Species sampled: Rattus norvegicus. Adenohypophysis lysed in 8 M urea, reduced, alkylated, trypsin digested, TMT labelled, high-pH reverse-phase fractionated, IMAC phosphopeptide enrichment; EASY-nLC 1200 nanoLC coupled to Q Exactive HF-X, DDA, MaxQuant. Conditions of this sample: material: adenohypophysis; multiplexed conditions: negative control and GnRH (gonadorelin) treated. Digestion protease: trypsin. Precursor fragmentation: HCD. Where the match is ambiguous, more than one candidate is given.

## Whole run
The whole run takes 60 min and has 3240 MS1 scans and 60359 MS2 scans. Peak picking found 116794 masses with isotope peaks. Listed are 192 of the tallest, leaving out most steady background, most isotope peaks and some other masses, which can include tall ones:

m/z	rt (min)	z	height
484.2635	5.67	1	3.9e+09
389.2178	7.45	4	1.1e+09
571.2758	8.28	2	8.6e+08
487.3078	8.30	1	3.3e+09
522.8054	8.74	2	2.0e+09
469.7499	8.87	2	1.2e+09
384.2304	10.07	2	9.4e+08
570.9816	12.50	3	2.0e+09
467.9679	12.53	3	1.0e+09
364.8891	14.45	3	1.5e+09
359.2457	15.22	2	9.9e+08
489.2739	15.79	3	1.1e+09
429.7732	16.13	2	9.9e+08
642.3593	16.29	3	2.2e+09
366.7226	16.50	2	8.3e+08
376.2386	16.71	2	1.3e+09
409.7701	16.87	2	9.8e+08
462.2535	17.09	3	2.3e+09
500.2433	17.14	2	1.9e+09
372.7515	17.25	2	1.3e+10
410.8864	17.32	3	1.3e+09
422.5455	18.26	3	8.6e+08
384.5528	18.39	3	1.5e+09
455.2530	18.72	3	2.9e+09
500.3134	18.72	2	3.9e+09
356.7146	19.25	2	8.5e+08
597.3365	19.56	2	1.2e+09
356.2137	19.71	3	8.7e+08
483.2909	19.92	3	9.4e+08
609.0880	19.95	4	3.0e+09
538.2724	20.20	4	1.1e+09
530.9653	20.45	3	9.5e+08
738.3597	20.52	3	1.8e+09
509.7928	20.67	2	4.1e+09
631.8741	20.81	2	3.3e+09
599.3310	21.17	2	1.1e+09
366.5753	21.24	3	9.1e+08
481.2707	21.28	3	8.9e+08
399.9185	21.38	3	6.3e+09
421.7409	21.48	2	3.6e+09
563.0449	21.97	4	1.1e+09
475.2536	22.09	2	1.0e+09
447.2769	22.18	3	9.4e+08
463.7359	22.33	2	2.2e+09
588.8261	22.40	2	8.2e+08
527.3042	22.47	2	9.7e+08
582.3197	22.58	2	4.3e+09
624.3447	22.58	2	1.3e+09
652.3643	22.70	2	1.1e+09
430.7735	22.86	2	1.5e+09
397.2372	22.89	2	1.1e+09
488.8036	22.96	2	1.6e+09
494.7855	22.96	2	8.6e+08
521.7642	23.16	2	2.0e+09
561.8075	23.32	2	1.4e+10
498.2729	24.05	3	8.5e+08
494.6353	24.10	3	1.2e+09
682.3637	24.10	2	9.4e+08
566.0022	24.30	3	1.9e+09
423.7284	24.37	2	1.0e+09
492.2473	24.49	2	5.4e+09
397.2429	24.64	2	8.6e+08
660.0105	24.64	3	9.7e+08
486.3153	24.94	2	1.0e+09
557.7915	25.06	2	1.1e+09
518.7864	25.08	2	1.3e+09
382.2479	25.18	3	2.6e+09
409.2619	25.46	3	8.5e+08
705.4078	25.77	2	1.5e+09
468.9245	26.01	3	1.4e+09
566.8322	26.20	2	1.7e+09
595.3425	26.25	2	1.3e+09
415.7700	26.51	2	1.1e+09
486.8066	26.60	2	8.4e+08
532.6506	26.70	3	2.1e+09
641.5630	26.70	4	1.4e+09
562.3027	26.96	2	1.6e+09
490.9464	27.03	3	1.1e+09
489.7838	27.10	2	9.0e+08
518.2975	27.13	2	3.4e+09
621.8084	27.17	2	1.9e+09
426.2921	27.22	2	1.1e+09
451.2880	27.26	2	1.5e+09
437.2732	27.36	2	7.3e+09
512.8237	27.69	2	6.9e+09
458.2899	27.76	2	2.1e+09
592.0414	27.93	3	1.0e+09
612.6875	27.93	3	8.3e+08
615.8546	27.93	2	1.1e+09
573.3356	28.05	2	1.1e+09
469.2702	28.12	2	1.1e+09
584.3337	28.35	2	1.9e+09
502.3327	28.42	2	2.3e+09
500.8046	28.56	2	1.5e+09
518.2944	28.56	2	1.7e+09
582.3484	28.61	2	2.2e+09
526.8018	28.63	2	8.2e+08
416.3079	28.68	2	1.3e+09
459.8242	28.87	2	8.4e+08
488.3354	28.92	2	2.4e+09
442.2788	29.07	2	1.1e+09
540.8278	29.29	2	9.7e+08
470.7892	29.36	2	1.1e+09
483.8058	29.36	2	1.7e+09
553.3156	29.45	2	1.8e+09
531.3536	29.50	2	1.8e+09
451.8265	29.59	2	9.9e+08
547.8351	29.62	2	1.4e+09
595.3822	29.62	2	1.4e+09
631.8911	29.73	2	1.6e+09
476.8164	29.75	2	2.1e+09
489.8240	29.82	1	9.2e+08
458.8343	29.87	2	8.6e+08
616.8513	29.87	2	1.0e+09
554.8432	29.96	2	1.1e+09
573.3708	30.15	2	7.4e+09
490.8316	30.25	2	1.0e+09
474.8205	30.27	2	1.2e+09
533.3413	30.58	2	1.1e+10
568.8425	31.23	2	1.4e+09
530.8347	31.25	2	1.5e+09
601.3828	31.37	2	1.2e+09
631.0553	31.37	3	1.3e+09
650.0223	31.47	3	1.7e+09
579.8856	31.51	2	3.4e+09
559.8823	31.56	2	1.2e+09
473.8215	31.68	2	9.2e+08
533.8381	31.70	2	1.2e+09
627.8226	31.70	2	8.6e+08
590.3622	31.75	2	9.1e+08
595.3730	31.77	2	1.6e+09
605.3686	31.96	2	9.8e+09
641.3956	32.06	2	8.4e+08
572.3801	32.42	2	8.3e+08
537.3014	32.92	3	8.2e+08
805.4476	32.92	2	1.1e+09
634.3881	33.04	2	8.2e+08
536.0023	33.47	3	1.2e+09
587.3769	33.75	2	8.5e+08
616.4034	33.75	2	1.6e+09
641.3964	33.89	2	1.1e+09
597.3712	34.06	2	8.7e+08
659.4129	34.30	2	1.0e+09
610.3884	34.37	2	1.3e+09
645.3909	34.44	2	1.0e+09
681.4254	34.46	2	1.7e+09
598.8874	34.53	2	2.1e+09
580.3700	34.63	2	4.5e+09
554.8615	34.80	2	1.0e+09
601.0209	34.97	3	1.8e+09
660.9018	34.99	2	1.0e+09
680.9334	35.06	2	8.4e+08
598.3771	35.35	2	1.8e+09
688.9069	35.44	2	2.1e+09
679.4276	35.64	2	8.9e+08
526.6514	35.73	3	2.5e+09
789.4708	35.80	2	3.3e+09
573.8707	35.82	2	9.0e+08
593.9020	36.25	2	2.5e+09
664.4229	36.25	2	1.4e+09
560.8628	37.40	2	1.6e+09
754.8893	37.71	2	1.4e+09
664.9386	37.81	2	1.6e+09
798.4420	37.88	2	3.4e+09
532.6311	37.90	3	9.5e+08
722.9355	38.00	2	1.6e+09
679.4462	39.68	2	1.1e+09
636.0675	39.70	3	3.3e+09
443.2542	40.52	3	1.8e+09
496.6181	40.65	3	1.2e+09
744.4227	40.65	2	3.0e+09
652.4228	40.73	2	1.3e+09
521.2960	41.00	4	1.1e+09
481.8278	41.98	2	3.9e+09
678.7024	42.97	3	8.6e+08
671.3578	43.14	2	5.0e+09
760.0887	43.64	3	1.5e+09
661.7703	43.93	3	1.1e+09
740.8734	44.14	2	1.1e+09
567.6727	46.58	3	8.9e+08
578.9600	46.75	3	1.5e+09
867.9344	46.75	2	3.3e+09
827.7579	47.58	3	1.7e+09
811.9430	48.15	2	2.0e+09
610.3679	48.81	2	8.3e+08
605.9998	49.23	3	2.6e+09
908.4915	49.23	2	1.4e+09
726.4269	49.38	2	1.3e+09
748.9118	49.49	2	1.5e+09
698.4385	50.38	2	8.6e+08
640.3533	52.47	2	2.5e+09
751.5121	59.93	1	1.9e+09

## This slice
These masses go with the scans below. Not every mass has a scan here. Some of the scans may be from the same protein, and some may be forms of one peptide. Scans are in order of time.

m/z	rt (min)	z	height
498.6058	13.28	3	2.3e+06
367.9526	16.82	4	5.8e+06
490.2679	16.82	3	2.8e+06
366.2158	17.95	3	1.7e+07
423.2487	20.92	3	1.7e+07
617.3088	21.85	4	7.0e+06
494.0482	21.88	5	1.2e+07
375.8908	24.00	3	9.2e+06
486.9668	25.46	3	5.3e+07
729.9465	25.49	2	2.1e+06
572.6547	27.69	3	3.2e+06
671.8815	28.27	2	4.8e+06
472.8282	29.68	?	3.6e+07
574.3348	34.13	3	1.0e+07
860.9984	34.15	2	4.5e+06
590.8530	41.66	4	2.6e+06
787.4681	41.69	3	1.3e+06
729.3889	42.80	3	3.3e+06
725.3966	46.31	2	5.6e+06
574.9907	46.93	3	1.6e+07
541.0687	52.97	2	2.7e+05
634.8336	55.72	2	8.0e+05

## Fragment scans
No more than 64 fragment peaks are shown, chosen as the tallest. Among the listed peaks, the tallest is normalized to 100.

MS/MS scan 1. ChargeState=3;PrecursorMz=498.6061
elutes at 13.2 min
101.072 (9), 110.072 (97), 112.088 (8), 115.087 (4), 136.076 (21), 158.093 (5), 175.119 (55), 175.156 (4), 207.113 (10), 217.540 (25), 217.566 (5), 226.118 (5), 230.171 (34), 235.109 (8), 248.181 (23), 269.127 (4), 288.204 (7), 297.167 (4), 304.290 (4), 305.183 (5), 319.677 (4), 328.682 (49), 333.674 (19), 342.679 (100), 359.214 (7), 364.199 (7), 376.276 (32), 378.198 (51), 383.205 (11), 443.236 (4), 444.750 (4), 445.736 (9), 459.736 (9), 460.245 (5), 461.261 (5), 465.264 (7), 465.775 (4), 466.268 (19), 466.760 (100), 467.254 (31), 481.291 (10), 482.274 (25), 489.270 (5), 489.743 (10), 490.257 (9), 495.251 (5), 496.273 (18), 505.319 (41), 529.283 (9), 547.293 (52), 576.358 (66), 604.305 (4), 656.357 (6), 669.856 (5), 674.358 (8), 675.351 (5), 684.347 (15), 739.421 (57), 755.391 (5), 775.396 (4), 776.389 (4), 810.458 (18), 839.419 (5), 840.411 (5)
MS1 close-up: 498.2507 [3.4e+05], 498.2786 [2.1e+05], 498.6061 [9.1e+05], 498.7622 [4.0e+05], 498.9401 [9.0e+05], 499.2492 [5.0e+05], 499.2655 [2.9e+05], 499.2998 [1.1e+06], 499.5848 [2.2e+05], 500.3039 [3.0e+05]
Ion assignments:
- 110.07: Imm-H
- 136.08: Imm-Y
- 207.11: int. AY-CO
- 230.17: cleaved tag
- 235.11: int. AY
- 333.67: b(4)-H2O(2+)
- 342.68: b(4)(2+)
- 359.21: b(1)
- 376.28: y(1)
- 378.20: b(5)(2+)
- 459.74: b(6)(2+)
- 495.25: b(7)(2+)
- 505.32: y(2)
- 529.28: b(3)-H2O
- 547.29: b(3)
- 576.36: y(3)
- 656.36: a(4)
- 684.35: b(4)
- 739.42: y(4)
- 755.39: b(5)
- 810.46: y(5)
Proposed peptides: {"(+229.16)-ETSHAYAEK(+229.16)": "secure, 99%"}
From: Armadillo-like helical domain containing 4 (Armh4, D3ZYI3)

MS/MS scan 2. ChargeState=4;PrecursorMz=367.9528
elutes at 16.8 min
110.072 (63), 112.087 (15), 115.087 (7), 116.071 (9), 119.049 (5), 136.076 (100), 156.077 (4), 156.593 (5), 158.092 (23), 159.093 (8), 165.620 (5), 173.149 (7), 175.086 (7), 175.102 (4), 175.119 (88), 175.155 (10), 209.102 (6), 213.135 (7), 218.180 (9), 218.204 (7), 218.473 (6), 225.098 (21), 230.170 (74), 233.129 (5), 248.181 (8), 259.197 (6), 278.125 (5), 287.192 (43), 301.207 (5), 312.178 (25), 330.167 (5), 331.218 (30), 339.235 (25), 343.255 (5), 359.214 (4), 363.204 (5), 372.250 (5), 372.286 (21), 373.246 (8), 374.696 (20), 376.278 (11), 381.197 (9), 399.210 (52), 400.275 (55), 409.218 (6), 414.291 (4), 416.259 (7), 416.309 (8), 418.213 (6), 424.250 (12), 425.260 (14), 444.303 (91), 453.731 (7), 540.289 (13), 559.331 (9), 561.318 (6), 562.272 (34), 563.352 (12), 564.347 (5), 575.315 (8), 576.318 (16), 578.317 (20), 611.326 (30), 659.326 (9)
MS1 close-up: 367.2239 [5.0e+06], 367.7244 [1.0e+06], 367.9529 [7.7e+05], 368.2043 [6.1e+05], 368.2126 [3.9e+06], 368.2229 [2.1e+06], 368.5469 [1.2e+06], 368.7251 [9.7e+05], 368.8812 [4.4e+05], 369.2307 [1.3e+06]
Ion assignments:
- 110.07: Imm-H
- 112.09: Imm-R-NH3
- 136.08: Imm-Y
- 156.59: y(2)(2+)
- 158.09: y(1)-NH3
- 175.12: y(1)
- 209.10: int. HA
- 213.14: y(3)(2+)
- 225.10: int. SH
- 230.17: cleaved tag
- 259.20: a(1)
- 287.19: b(1)
- 312.18: y(2)
- 374.70: y(6)(2+)
- 400.28: b(2)
- 418.21: y(7)(2+)
- 425.26: y(3)
- 453.73: y(8)(2+)
- 540.29: y(4)
- 611.33: y(5)
Proposed peptides: {"(+229.16)-GLYASHADLHR": "secure, 99%"}
From: nucleoside-triphosphate phosphatase (Entpd4, A6HTH4)

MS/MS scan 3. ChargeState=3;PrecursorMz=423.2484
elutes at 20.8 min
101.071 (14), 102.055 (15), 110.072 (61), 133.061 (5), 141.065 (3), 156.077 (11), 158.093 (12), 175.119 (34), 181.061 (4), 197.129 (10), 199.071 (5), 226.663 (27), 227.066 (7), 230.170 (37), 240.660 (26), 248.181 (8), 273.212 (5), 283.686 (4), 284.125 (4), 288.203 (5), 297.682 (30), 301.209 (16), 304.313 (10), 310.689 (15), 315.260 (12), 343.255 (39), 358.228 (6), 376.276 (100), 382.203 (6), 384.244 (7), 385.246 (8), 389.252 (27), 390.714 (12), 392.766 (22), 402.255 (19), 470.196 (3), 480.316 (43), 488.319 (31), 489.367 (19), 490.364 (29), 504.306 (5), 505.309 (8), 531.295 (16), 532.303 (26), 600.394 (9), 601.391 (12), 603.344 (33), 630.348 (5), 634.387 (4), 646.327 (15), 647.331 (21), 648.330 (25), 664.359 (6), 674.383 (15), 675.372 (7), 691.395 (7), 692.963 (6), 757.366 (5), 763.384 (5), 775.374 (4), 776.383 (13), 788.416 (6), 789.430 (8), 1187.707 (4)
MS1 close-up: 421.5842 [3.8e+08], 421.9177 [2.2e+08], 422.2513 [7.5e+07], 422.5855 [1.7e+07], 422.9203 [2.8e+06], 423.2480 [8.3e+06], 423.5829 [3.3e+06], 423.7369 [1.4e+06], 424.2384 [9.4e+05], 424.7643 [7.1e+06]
Ion assignments:
- 110.07: Imm-H
- 158.09: y(1)-NH3
- 175.12: y(1)
- 230.17: cleaved tag
- 240.66: b(2)(2+)
- 288.20: y(2)
- 297.68: b(3)(2+)
- 315.26: a(1)
- 343.26: b(1)
- 382.20: b(5)-NH3(2+)
- 389.25: y(3)
- 390.71: b(5)(2+)
- 480.32: b(2)
- 488.32: y(4)
- 603.34: y(5)
- 674.38: y(6)
Proposed peptides: {"(+229.16)-IHNADVTLR": "secure, 99%"}
From: Developmentally-regulated GTP-binding protein 1 (Drg1, Q5I0F0)

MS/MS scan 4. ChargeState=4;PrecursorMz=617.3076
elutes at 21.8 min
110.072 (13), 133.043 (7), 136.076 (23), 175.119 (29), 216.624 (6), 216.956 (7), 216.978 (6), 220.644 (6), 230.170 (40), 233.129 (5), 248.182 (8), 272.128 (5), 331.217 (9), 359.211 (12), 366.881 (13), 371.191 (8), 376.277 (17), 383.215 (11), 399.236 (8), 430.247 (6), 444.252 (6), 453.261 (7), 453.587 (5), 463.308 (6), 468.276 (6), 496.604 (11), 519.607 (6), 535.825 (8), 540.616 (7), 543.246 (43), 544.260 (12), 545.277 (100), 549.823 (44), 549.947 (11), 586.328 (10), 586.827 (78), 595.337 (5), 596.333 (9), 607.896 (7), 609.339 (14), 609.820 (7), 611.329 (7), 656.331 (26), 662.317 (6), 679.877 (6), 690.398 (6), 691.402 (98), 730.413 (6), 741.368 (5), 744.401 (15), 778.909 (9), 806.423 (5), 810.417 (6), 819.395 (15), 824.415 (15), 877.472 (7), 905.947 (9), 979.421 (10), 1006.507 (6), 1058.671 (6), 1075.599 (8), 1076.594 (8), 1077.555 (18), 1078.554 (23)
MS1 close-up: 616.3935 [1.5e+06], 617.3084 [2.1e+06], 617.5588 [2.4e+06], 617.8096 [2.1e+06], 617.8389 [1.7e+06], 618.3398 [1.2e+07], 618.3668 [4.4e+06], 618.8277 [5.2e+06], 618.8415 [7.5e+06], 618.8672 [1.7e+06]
Ion assignments:
- 110.07: Imm-H
- 133.04: Imm-C(cam)
- 136.08: Imm-Y
- 175.12: y(1)
- 230.17: cleaved tag
- 272.13: y(4)(2+)
- 331.22: b(1)
- 366.88: b(6)(3+)
- 371.19: b(5)(2+)
- 383.22: y(3)
- 399.24: b(7)(3+)
- 453.59: b(8)(3+)
- 468.28: b(2)
- 496.60: b(9)(3+)
- 543.25: y(4)
- 549.82: b(6)(2+)
- 549.95: b(10)(3+)
- 656.33: y(5)
- 679.88: b(8)(2+)
- 741.37: b(5)
- 744.40: b(9)(2+)
- 819.40: y(6)
- 824.42: b(10)(2+)
- 905.95: b(11)(2+)
- 979.42: y(7)
Proposed peptides: {"(+229.16)-THSGEK(+229.16)PYEC(+57.02)YIC(+57.02)HAR": "secure, 99%"}
From: Transcriptional repressor CTCF (Ctcf, Q9R1D1)

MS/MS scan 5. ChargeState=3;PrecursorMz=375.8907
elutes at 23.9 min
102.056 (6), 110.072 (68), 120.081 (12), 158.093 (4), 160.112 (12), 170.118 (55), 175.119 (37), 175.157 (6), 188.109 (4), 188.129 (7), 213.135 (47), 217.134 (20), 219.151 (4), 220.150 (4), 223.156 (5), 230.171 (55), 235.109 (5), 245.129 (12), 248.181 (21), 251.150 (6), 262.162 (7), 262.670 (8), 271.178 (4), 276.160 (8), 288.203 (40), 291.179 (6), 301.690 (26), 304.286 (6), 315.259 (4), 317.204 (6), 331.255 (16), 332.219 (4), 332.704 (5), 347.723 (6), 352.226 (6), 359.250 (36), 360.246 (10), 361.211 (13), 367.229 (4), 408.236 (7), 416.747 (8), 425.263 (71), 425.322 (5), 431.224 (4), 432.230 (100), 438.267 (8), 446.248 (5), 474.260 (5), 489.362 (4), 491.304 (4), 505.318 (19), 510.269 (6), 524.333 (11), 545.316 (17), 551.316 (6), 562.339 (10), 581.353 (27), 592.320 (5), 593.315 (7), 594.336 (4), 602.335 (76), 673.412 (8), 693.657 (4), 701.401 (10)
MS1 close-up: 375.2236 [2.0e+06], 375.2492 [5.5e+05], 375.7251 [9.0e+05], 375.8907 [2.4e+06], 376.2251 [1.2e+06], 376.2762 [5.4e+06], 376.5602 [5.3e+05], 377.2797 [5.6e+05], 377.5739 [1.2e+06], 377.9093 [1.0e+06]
Ion assignments:
- 110.07: Imm-H
- 158.09: y(1)-NH3
- 175.12: y(1)
- 213.14: y(3)(2+)
- 223.16: int. HL-CO
- 230.17: cleaved tag
- 251.15: int. HL
- 262.67: y(4)(2+)
- 271.18: y(2)-NH3
- 288.20: y(2)
- 291.18: y(5)(2+)
- 317.20: b(1)
- 347.72: y(6)(2+)
- 408.24: y(3)-NH3
- 425.26: y(3)
- 432.23: b(2)
- 524.33: y(4)
- 545.32: b(3)
- 581.35: y(5)
- 602.34: b(4)
- 673.41: a(5)
- 701.40: b(5)
Proposed peptides: {"(+229.16)-SDLGVHLR": "secure, 99%"}
From: Transcriptional repressor CTCF (Ctcf, Q9R1D1)

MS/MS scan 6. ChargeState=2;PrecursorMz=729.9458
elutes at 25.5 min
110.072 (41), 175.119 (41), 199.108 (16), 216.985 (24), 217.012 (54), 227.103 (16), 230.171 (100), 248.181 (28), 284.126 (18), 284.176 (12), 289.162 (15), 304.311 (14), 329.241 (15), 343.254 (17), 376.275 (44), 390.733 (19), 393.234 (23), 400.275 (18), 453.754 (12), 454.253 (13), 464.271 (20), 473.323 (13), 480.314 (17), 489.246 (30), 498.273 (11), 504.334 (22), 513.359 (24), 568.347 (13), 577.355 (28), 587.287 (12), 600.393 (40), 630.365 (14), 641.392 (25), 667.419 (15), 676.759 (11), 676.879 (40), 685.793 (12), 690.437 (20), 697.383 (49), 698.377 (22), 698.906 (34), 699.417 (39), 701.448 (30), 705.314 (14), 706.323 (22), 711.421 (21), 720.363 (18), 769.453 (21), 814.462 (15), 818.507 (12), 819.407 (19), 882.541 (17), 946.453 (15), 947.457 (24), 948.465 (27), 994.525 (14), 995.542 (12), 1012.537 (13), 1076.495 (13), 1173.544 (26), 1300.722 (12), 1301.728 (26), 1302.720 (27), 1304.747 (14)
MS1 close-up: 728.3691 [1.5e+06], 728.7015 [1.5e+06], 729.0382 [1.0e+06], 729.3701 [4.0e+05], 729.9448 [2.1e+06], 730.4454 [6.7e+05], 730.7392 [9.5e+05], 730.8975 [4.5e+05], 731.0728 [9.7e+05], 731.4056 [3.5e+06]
Ion assignments:
- 110.07: Imm-H
- 230.17: cleaved tag
- 376.28: y(1)
- 393.23: b(1)
- 464.27: b(2)
- 504.33: y(2)
- 577.36: b(3)
- 641.39: y(3)
- 690.44: b(4)
- 769.45: y(4)
- 818.51: b(5)
- 882.54: y(5)
Proposed peptides: {"(+229.16)-YALIQHQK(+229.16)": "secure, 99%"}
From: Transcriptional repressor CTCF (Ctcf, Q9R1D1)

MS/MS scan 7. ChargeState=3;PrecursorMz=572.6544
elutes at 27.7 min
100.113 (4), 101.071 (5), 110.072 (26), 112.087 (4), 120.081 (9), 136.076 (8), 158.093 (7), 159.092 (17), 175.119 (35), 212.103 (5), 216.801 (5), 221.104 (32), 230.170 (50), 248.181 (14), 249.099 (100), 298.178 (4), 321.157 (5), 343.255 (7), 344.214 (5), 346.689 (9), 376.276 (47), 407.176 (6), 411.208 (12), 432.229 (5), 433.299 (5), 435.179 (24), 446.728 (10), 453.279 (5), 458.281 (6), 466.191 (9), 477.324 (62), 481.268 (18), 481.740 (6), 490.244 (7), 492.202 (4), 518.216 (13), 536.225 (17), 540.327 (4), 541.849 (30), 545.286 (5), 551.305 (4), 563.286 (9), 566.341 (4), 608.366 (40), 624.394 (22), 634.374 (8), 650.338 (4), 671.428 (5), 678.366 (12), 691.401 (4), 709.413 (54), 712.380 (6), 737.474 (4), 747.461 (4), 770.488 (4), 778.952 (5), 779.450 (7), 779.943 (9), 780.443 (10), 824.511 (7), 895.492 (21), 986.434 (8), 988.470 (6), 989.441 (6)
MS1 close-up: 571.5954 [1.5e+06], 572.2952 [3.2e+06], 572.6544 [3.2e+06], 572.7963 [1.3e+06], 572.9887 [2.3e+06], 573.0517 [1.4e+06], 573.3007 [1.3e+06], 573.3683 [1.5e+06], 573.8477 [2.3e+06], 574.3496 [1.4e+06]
Ion assignments:
- 110.07: Imm-H
- 120.08: Imm-F
- 230.17: cleaved tag
- 344.21: b(1)
- 346.69: b(4)(2+)
- 376.28: y(1)
- 411.21: b(5)(2+)
- 446.73: b(6)(2+)
- 453.28: a(2)
- 477.32: y(2)
- 481.27: b(2)
- 490.24: b(7)(2+)
- 624.39: y(3)
- 678.37: y(10)-NH3(2+)
- 737.47: y(4)
- 824.51: y(5)
Proposed peptides: {"(+229.16)-NHPNEASIFTK(+229.16)": "secure, 99%"}
From: Nuclear receptor subfamily 1 group D member 2 (Nr1d2, Q63504)

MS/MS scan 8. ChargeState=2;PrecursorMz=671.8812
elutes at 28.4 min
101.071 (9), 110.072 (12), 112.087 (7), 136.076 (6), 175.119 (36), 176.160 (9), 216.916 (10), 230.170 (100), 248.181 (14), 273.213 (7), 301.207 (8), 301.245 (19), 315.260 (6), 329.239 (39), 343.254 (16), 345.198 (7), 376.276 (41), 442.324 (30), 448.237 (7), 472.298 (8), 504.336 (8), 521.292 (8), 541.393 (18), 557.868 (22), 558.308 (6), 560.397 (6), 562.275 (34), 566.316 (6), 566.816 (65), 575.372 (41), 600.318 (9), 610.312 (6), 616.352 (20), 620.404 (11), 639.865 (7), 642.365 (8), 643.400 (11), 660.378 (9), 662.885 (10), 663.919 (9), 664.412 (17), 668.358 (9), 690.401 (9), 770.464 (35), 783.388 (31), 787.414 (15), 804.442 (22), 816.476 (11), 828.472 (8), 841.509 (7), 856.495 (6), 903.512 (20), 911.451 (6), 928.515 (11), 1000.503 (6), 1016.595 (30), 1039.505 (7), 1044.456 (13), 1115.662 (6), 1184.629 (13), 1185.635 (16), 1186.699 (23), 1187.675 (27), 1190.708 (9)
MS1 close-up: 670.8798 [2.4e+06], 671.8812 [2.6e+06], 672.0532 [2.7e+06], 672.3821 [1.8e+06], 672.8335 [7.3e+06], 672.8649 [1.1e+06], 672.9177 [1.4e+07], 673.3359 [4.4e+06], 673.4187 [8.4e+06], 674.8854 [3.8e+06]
Ion assignments:
- 101.07: Imm-Q
- 112.09: Imm-R-NH3
- 175.12: y(1)
- 230.17: cleaved tag
- 315.26: a(1)
- 343.25: b(1)
- 472.30: b(2)
- 856.50: b(6)
- 1000.50: y(9)
Proposed peptides: {"(+229.16)-LEISPSPSQR": "probable, 90%"}
From: Integrin subunit alpha X (Itgax, A0A8I5ZWP3)

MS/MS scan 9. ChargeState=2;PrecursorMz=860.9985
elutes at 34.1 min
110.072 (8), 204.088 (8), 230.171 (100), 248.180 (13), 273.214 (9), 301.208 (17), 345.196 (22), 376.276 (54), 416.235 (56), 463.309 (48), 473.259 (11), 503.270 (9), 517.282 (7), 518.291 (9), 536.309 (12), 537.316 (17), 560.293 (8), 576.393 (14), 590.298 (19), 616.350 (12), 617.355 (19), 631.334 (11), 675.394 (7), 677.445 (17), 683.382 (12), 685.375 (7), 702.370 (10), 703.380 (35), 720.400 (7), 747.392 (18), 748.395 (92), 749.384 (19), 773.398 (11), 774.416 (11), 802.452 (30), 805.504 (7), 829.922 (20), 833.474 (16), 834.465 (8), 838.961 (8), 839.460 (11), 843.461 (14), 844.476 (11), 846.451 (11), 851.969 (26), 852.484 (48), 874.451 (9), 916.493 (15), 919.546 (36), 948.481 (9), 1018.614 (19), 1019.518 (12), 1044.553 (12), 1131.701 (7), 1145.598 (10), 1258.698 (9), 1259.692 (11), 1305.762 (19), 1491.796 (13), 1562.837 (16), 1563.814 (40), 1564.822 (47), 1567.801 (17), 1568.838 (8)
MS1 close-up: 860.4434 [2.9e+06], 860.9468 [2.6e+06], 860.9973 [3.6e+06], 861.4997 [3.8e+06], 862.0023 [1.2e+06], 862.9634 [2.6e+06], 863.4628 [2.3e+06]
Ion assignments:
- 230.17: cleaved tag
- 273.21: a(1)
- 301.21: b(1)
- 376.28: y(1)
- 416.24: b(2)
- 463.31: y(2)
- 503.27: b(3)
- 576.39: y(3)
- 590.30: b(4)
- 675.39: a(5)
- 677.45: y(4)
- 685.38: b(5)-H2O
- 703.38: b(5)
- 802.45: b(6)
- 805.50: y(5)
- 852.48: precursor-NH3(2+)
- 916.49: b(7)
- 919.55: y(6)
- 1018.61: y(7)
- 1044.55: b(8)
- 1131.70: y(8)
- 1145.60: b(9)
- 1258.70: b(10)
- 1259.69: b(10)+i
- 1305.76: y(10)
Proposed peptides: {"(+229.16)-ADSSLVNQTISK(+229.16)": "secure, 99%"}
From: Coiled-coil domain-containing protein 91 (Ccdc91, Q6AY97)

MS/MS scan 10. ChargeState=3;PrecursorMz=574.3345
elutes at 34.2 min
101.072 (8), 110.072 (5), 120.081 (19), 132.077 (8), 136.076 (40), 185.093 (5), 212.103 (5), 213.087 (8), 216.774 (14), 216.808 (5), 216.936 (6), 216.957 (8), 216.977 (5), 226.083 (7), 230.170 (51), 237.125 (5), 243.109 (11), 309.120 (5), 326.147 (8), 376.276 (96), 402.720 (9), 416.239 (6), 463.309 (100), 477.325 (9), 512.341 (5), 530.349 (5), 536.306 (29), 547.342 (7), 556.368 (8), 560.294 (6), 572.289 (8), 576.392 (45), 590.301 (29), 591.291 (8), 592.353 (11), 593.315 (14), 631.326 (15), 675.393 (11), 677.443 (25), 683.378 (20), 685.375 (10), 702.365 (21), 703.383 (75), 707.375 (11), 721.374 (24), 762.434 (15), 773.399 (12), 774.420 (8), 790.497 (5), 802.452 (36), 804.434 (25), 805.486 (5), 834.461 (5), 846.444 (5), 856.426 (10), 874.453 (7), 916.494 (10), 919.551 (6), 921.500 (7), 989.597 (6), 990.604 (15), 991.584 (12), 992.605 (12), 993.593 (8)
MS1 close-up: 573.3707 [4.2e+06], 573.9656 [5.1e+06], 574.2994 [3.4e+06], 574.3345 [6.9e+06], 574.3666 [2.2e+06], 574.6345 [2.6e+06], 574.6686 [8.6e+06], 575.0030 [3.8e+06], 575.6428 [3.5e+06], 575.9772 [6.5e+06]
Same neutral mass as scan 9, at another charge and at about the same time. The peaks in common include scan 9's b(5), b(6), b(7), y(1), y(2), y(3), y(4) and y(6).
Ion assignments:
- 101.07: Imm-Q
- 230.17: cleaved tag
- 243.11: int. NQ
- 376.28: y(1)
- 416.24: b(2)
- 463.31: y(2)
- 572.29: b(4)-H2O
- 576.39: y(3)
- 590.30: b(4)
- 675.39: a(5)
- 677.44: y(4)
- 685.38: b(5)-H2O
- 703.38: b(5)
- 802.45: b(6)
- 916.49: b(7)
- 919.55: y(6)
Proposed peptides: {"(+229.16)-ADSSLVNQTISK(+229.16)": "secure, 99%"}
From: Coiled-coil domain-containing protein 91 (Ccdc91, Q6AY97)

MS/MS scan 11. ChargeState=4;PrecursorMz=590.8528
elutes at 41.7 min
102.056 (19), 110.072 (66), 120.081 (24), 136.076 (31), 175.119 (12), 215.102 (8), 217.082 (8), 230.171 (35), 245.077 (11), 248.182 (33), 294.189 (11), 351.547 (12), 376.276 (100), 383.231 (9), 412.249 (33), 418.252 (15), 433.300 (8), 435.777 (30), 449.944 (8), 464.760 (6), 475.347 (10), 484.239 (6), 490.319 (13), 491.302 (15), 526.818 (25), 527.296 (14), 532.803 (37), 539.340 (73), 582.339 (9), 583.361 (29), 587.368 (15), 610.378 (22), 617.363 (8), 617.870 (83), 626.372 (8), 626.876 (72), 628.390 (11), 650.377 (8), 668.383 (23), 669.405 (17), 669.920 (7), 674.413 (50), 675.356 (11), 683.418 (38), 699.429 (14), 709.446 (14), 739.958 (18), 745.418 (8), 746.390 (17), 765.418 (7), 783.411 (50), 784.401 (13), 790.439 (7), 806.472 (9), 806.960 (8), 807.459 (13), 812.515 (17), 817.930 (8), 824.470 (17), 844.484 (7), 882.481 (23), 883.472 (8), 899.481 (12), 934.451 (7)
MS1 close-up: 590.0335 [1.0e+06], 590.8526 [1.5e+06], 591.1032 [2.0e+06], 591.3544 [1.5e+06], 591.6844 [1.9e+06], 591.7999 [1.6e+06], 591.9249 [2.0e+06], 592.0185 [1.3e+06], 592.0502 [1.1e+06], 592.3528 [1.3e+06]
Ion assignments:
- 102.06: Imm-E
- 110.07: Imm-H
- 136.08: Imm-Y
- 215.10: int. VD
- 217.08: int. DE-CO
- 230.17: cleaved tag
- 245.08: int. DE
- 351.55: b(6)(3+)
- 376.28: y(1)
- 418.25: b(8)(3+)
- 491.30: b(5)(2+)
- 526.82: b(6)(2+)
- 539.34: y(2)
- 583.36: b(7)(2+)
- 617.87: b(8)-H2O(2+)
- 626.88: b(8)(2+)
- 650.38: y(3)-H2O
- 668.38: y(3)
- 674.41: b(9)-H2O(2+)
- 683.42: b(9)(2+)
- 739.96: b(10)(2+)
- 783.41: y(4)
- 882.48: y(5)
Proposed peptides: {"(+229.16)-K(+229.16)AGHEALSIIVDEYK(+229.16)": "secure, 99%"}
From: Coiled-coil domain-containing protein 91 (Ccdc91, Q6AY97)
Another precursor seems to contribute: (+229.16)-IIENLHDVAYK(+229.16), 3+, precursor 591.68. Ions: y(3) 610.38, b(4) 699.43, y(4) 709.45, b(5) 812.52, y(5) 824.47

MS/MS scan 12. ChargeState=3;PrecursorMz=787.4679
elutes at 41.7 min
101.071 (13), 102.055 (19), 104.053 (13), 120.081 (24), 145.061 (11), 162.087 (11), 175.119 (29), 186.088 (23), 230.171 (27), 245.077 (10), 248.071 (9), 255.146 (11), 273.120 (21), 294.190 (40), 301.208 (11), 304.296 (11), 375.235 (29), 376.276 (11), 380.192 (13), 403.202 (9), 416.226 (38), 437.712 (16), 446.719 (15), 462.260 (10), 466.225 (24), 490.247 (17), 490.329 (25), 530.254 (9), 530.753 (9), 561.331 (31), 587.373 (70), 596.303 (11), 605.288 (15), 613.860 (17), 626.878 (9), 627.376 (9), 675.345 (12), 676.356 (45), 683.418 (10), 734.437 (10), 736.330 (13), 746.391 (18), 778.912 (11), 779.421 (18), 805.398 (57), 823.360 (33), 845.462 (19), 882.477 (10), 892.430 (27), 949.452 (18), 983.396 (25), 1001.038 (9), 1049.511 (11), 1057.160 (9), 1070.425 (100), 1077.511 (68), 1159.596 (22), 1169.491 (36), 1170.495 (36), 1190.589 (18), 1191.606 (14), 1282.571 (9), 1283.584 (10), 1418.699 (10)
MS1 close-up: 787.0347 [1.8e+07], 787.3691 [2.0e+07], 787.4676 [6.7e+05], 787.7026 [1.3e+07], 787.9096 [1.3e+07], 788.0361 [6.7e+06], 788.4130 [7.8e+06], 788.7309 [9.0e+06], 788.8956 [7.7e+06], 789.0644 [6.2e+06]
The same neutral mass as scan 11, in a different charge state and at about the same time. Shared peaks include that scan's b(8)(2+), b(9)(2+), y(1) and y(5).
Ion assignments:
- 102.06: Imm-E
- 230.17: cleaved tag
- 376.28: y(1)
- 626.88: b(8)(2+)
- 627.38: b(8)(2+)+i
- 683.42: b(9)(2+)
- 882.48: y(5)
Proposed peptides: {"(+229.16)-K(+229.16)AGHEALSIIVDEYK(+229.16)": "probable, 90%"}
From: Coiled-coil domain-containing protein 91 (Ccdc91, Q6AY97)
Another precursor seems to contribute: (+229.16)-MTVDESGQLVSC(+57.02)SMDDTVR, 3+, precursor 787.03. Ions: y(1) 175.12, y(3) 375.24, b(2) 462.26, b(3) 561.33, y(5) 605.29, b(4) 676.36, y(6) 736.33, b(5) 805.40, y(7) 823.36, b(6) 892.43, b(7) 949.45, y(8) 983.40, y(9) 1070.43, b(8) 1077.51, y(10) 1169.49, b(9) 1190.59, y(11) 1282.57

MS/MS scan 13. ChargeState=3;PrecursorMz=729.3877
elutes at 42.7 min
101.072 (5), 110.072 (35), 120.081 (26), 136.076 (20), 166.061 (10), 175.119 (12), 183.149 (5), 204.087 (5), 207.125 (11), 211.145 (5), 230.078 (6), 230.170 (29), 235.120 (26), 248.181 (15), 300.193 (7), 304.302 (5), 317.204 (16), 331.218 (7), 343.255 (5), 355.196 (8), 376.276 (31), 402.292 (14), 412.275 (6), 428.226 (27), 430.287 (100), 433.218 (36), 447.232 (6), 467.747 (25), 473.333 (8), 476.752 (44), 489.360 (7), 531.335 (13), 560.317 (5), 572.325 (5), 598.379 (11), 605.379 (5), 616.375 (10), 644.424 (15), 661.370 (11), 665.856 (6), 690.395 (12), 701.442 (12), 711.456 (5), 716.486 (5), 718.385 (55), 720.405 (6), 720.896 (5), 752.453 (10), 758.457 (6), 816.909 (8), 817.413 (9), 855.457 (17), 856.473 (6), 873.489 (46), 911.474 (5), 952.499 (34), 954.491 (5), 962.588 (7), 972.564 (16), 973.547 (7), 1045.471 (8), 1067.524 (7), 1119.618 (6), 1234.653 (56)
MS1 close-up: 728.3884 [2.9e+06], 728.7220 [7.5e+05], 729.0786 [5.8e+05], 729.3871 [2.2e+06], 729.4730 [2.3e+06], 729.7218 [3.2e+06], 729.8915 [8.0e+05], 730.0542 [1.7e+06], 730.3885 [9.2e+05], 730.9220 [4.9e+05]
Ion assignments:
- 110.07: Imm-H
- 120.08: Imm-F
- 175.12: y(1)
- 207.13: int. PH-CO
- 230.08: int. GGD
- 230.17: cleaved tag
- 235.12: int. PH
- 331.22: b(1)
- 402.29: a(2)
- 412.28: b(2)-H2O
- 428.23: y(9)(2+)
- 430.29: b(2)
- 447.23: y(5)
- 467.75: y(10)-H2O(2+)
- 476.75: y(10)(2+)
- 531.34: b(3)
- 560.32: y(6)
- 644.42: b(4)
- 661.37: y(7)
- 701.44: b(5)
- 718.39: y(8)
- 758.46: b(6)
- 873.49: b(7)
- 952.50: y(10)
- 972.56: b(8)
- 1067.52: y(11)
- 1119.62: b(9)
- 1234.65: b(10)
Proposed peptides: {"(+229.16)-TVTLGGDVFDPHGTLSGGAR": "secure, 99%"}
From: Structural maintenance of chromosomes protein (Smc2, D4A5Q2)

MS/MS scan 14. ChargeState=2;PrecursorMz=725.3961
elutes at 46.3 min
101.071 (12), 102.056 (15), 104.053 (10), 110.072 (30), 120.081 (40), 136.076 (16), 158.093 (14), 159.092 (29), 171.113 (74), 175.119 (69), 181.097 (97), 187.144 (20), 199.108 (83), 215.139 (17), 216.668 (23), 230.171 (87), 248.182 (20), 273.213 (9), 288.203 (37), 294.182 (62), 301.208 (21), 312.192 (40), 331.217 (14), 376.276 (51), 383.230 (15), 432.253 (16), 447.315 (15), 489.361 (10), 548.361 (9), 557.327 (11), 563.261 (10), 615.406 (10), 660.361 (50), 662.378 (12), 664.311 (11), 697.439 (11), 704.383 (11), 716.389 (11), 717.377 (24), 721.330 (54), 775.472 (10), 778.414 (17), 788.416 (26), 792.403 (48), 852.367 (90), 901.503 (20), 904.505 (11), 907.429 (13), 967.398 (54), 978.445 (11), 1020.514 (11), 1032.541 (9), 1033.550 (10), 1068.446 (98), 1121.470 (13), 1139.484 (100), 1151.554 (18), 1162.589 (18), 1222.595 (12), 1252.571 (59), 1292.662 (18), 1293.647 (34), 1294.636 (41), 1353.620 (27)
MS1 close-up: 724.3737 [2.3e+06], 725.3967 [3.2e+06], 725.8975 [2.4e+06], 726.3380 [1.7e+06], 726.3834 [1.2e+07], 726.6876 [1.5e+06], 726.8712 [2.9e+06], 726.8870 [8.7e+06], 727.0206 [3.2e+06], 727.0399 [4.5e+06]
Ion assignments:
- 102.06: Imm-E
- 104.05: Imm-M
- 158.09: y(1)-NH3
- 175.12: y(1)
- 230.17: cleaved tag
- 288.20: y(2)
- 331.22: b(1)
- 662.38: b(4)
- 716.39: precursor-H2O(2+)
- 775.47: b(5)
- 788.42: y(6)
- 904.51: b(6)
- 1033.55: b(7)
- 1162.59: b(8)
Proposed peptides: {"(+229.16)-TLSMIEEEIR": "probable, 90%"}
From: A-kinase anchor protein 2 (Akap2, Q5U301)

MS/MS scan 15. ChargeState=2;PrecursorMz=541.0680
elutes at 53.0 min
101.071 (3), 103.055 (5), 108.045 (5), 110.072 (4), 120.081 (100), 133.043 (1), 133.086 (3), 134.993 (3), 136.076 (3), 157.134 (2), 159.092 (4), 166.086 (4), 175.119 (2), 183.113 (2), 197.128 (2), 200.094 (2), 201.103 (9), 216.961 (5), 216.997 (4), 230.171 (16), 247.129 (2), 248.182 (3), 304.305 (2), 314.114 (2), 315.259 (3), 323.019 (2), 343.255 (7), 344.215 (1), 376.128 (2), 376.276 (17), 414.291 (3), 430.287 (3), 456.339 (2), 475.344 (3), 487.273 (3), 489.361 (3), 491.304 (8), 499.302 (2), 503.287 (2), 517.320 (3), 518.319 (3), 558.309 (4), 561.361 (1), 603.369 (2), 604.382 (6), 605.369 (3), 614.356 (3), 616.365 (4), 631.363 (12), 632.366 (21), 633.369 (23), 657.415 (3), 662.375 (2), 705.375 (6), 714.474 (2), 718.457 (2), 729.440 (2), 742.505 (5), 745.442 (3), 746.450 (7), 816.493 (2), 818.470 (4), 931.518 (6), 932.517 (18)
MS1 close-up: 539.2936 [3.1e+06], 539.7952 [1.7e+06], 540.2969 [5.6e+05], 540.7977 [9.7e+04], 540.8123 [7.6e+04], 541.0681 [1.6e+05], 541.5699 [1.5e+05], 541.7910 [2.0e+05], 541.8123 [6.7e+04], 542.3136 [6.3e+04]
Ion assignments: nothing assigned
Proposed peptides: no confident match

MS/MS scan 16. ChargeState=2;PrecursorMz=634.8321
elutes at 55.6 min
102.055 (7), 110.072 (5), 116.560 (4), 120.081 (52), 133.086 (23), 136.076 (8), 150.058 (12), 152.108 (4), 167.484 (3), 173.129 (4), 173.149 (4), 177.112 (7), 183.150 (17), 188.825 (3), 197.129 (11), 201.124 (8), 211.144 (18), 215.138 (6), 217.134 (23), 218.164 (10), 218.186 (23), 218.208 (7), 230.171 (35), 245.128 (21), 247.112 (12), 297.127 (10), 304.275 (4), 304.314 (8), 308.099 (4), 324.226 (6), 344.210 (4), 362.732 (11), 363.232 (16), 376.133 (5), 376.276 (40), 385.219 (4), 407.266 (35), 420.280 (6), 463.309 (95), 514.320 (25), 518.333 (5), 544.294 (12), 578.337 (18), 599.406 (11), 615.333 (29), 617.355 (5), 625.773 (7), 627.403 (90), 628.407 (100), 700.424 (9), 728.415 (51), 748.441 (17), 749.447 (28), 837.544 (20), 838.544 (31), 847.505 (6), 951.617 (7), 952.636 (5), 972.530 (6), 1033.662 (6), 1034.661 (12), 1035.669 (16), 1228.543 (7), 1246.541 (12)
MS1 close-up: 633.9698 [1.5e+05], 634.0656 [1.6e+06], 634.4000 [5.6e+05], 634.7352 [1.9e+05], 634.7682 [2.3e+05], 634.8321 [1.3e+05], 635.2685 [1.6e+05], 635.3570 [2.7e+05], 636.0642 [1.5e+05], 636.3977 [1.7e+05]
Ion assignments:
- 102.06: Imm-E
- 230.17: cleaved tag
- 344.21: b(1)
- 376.28: y(1)
- 463.31: y(2)
- 578.34: y(3)
Proposed peptides: {"(+229.16)-NM(+15.99)AEDSK(+229.16)": "uncertain, 40%", "something unlisted": "uncertain, 60%"}
From: Structural maintenance of chromosomes protein (Smc2, D4A5Q2), if the peptide is right
Another precursor seems to contribute: (+229.16)-NLGIPILTVLGDSK(+229.16), 3+, precursor 633.40. Ions: b(3) 514.32, b(4) 627.40, y(5) 748.44, b(6) 837.54, y(6) 847.51

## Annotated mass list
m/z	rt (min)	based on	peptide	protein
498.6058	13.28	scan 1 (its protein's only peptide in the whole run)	(+229.16)-ETSHAYAEK(+229.16)	Armh4 (rests on one peptide)
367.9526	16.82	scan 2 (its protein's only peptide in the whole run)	(+229.16)-GLYASHADLHR	Entpd4 (rests on one peptide)
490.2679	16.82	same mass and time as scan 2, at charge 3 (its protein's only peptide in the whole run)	(+229.16)-GLYASHADLHR	Entpd4 (rests on one peptide)
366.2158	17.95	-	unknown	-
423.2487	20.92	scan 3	(+229.16)-IHNADVTLR	Drg1
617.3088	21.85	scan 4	(+229.16)-THSGEK(+229.16)PYEC(+57.02)YIC(+57.02)HAR	Ctcf
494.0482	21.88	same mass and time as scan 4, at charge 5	(+229.16)-THSGEK(+229.16)PYEC(+57.02)YIC(+57.02)HAR	Ctcf
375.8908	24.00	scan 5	(+229.16)-SDLGVHLR	Ctcf
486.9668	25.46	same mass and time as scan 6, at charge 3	(+229.16)-YALIQHQK(+229.16)	Ctcf
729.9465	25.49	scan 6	(+229.16)-YALIQHQK(+229.16)	Ctcf
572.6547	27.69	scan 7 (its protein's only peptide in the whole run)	(+229.16)-NHPNEASIFTK(+229.16)	Nr1d2 (rests on one peptide)
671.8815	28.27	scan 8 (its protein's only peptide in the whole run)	(+229.16)-LEISPSPSQR	Itgax (rests on one peptide)
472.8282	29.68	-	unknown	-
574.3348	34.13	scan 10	(+229.16)-ADSSLVNQTISK(+229.16)	Ccdc91
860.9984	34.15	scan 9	(+229.16)-ADSSLVNQTISK(+229.16)	Ccdc91
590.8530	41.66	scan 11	(+229.16)-K(+229.16)AGHEALSIIVDEYK(+229.16)	Ccdc91
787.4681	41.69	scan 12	(+229.16)-K(+229.16)AGHEALSIIVDEYK(+229.16)	Ccdc91
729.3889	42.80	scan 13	(+229.16)-TVTLGGDVFDPHGTLSGGAR	Smc2
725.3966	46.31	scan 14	(+229.16)-TLSMIEEEIR	Akap2
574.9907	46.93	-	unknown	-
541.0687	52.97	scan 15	unknown	-
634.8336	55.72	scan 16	(+229.16)-NM(+15.99)AEDSK(+229.16) (only a guess)	Smc2, if the peptide is right

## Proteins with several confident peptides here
- Scans 4, 5 and 6: 3 peptides of Transcriptional repressor CTCF (Ctcf, Q9R1D1). These scans cover residues 400-415, 450-457 and 480-487 of its 737 residues.
- Scans 9, 10, 11 and 12: 2 peptides of Coiled-coil domain-containing protein 91 (Ccdc91, Q6AY97). These scans cover residues 77-88 and 205-219 of its 442 residues.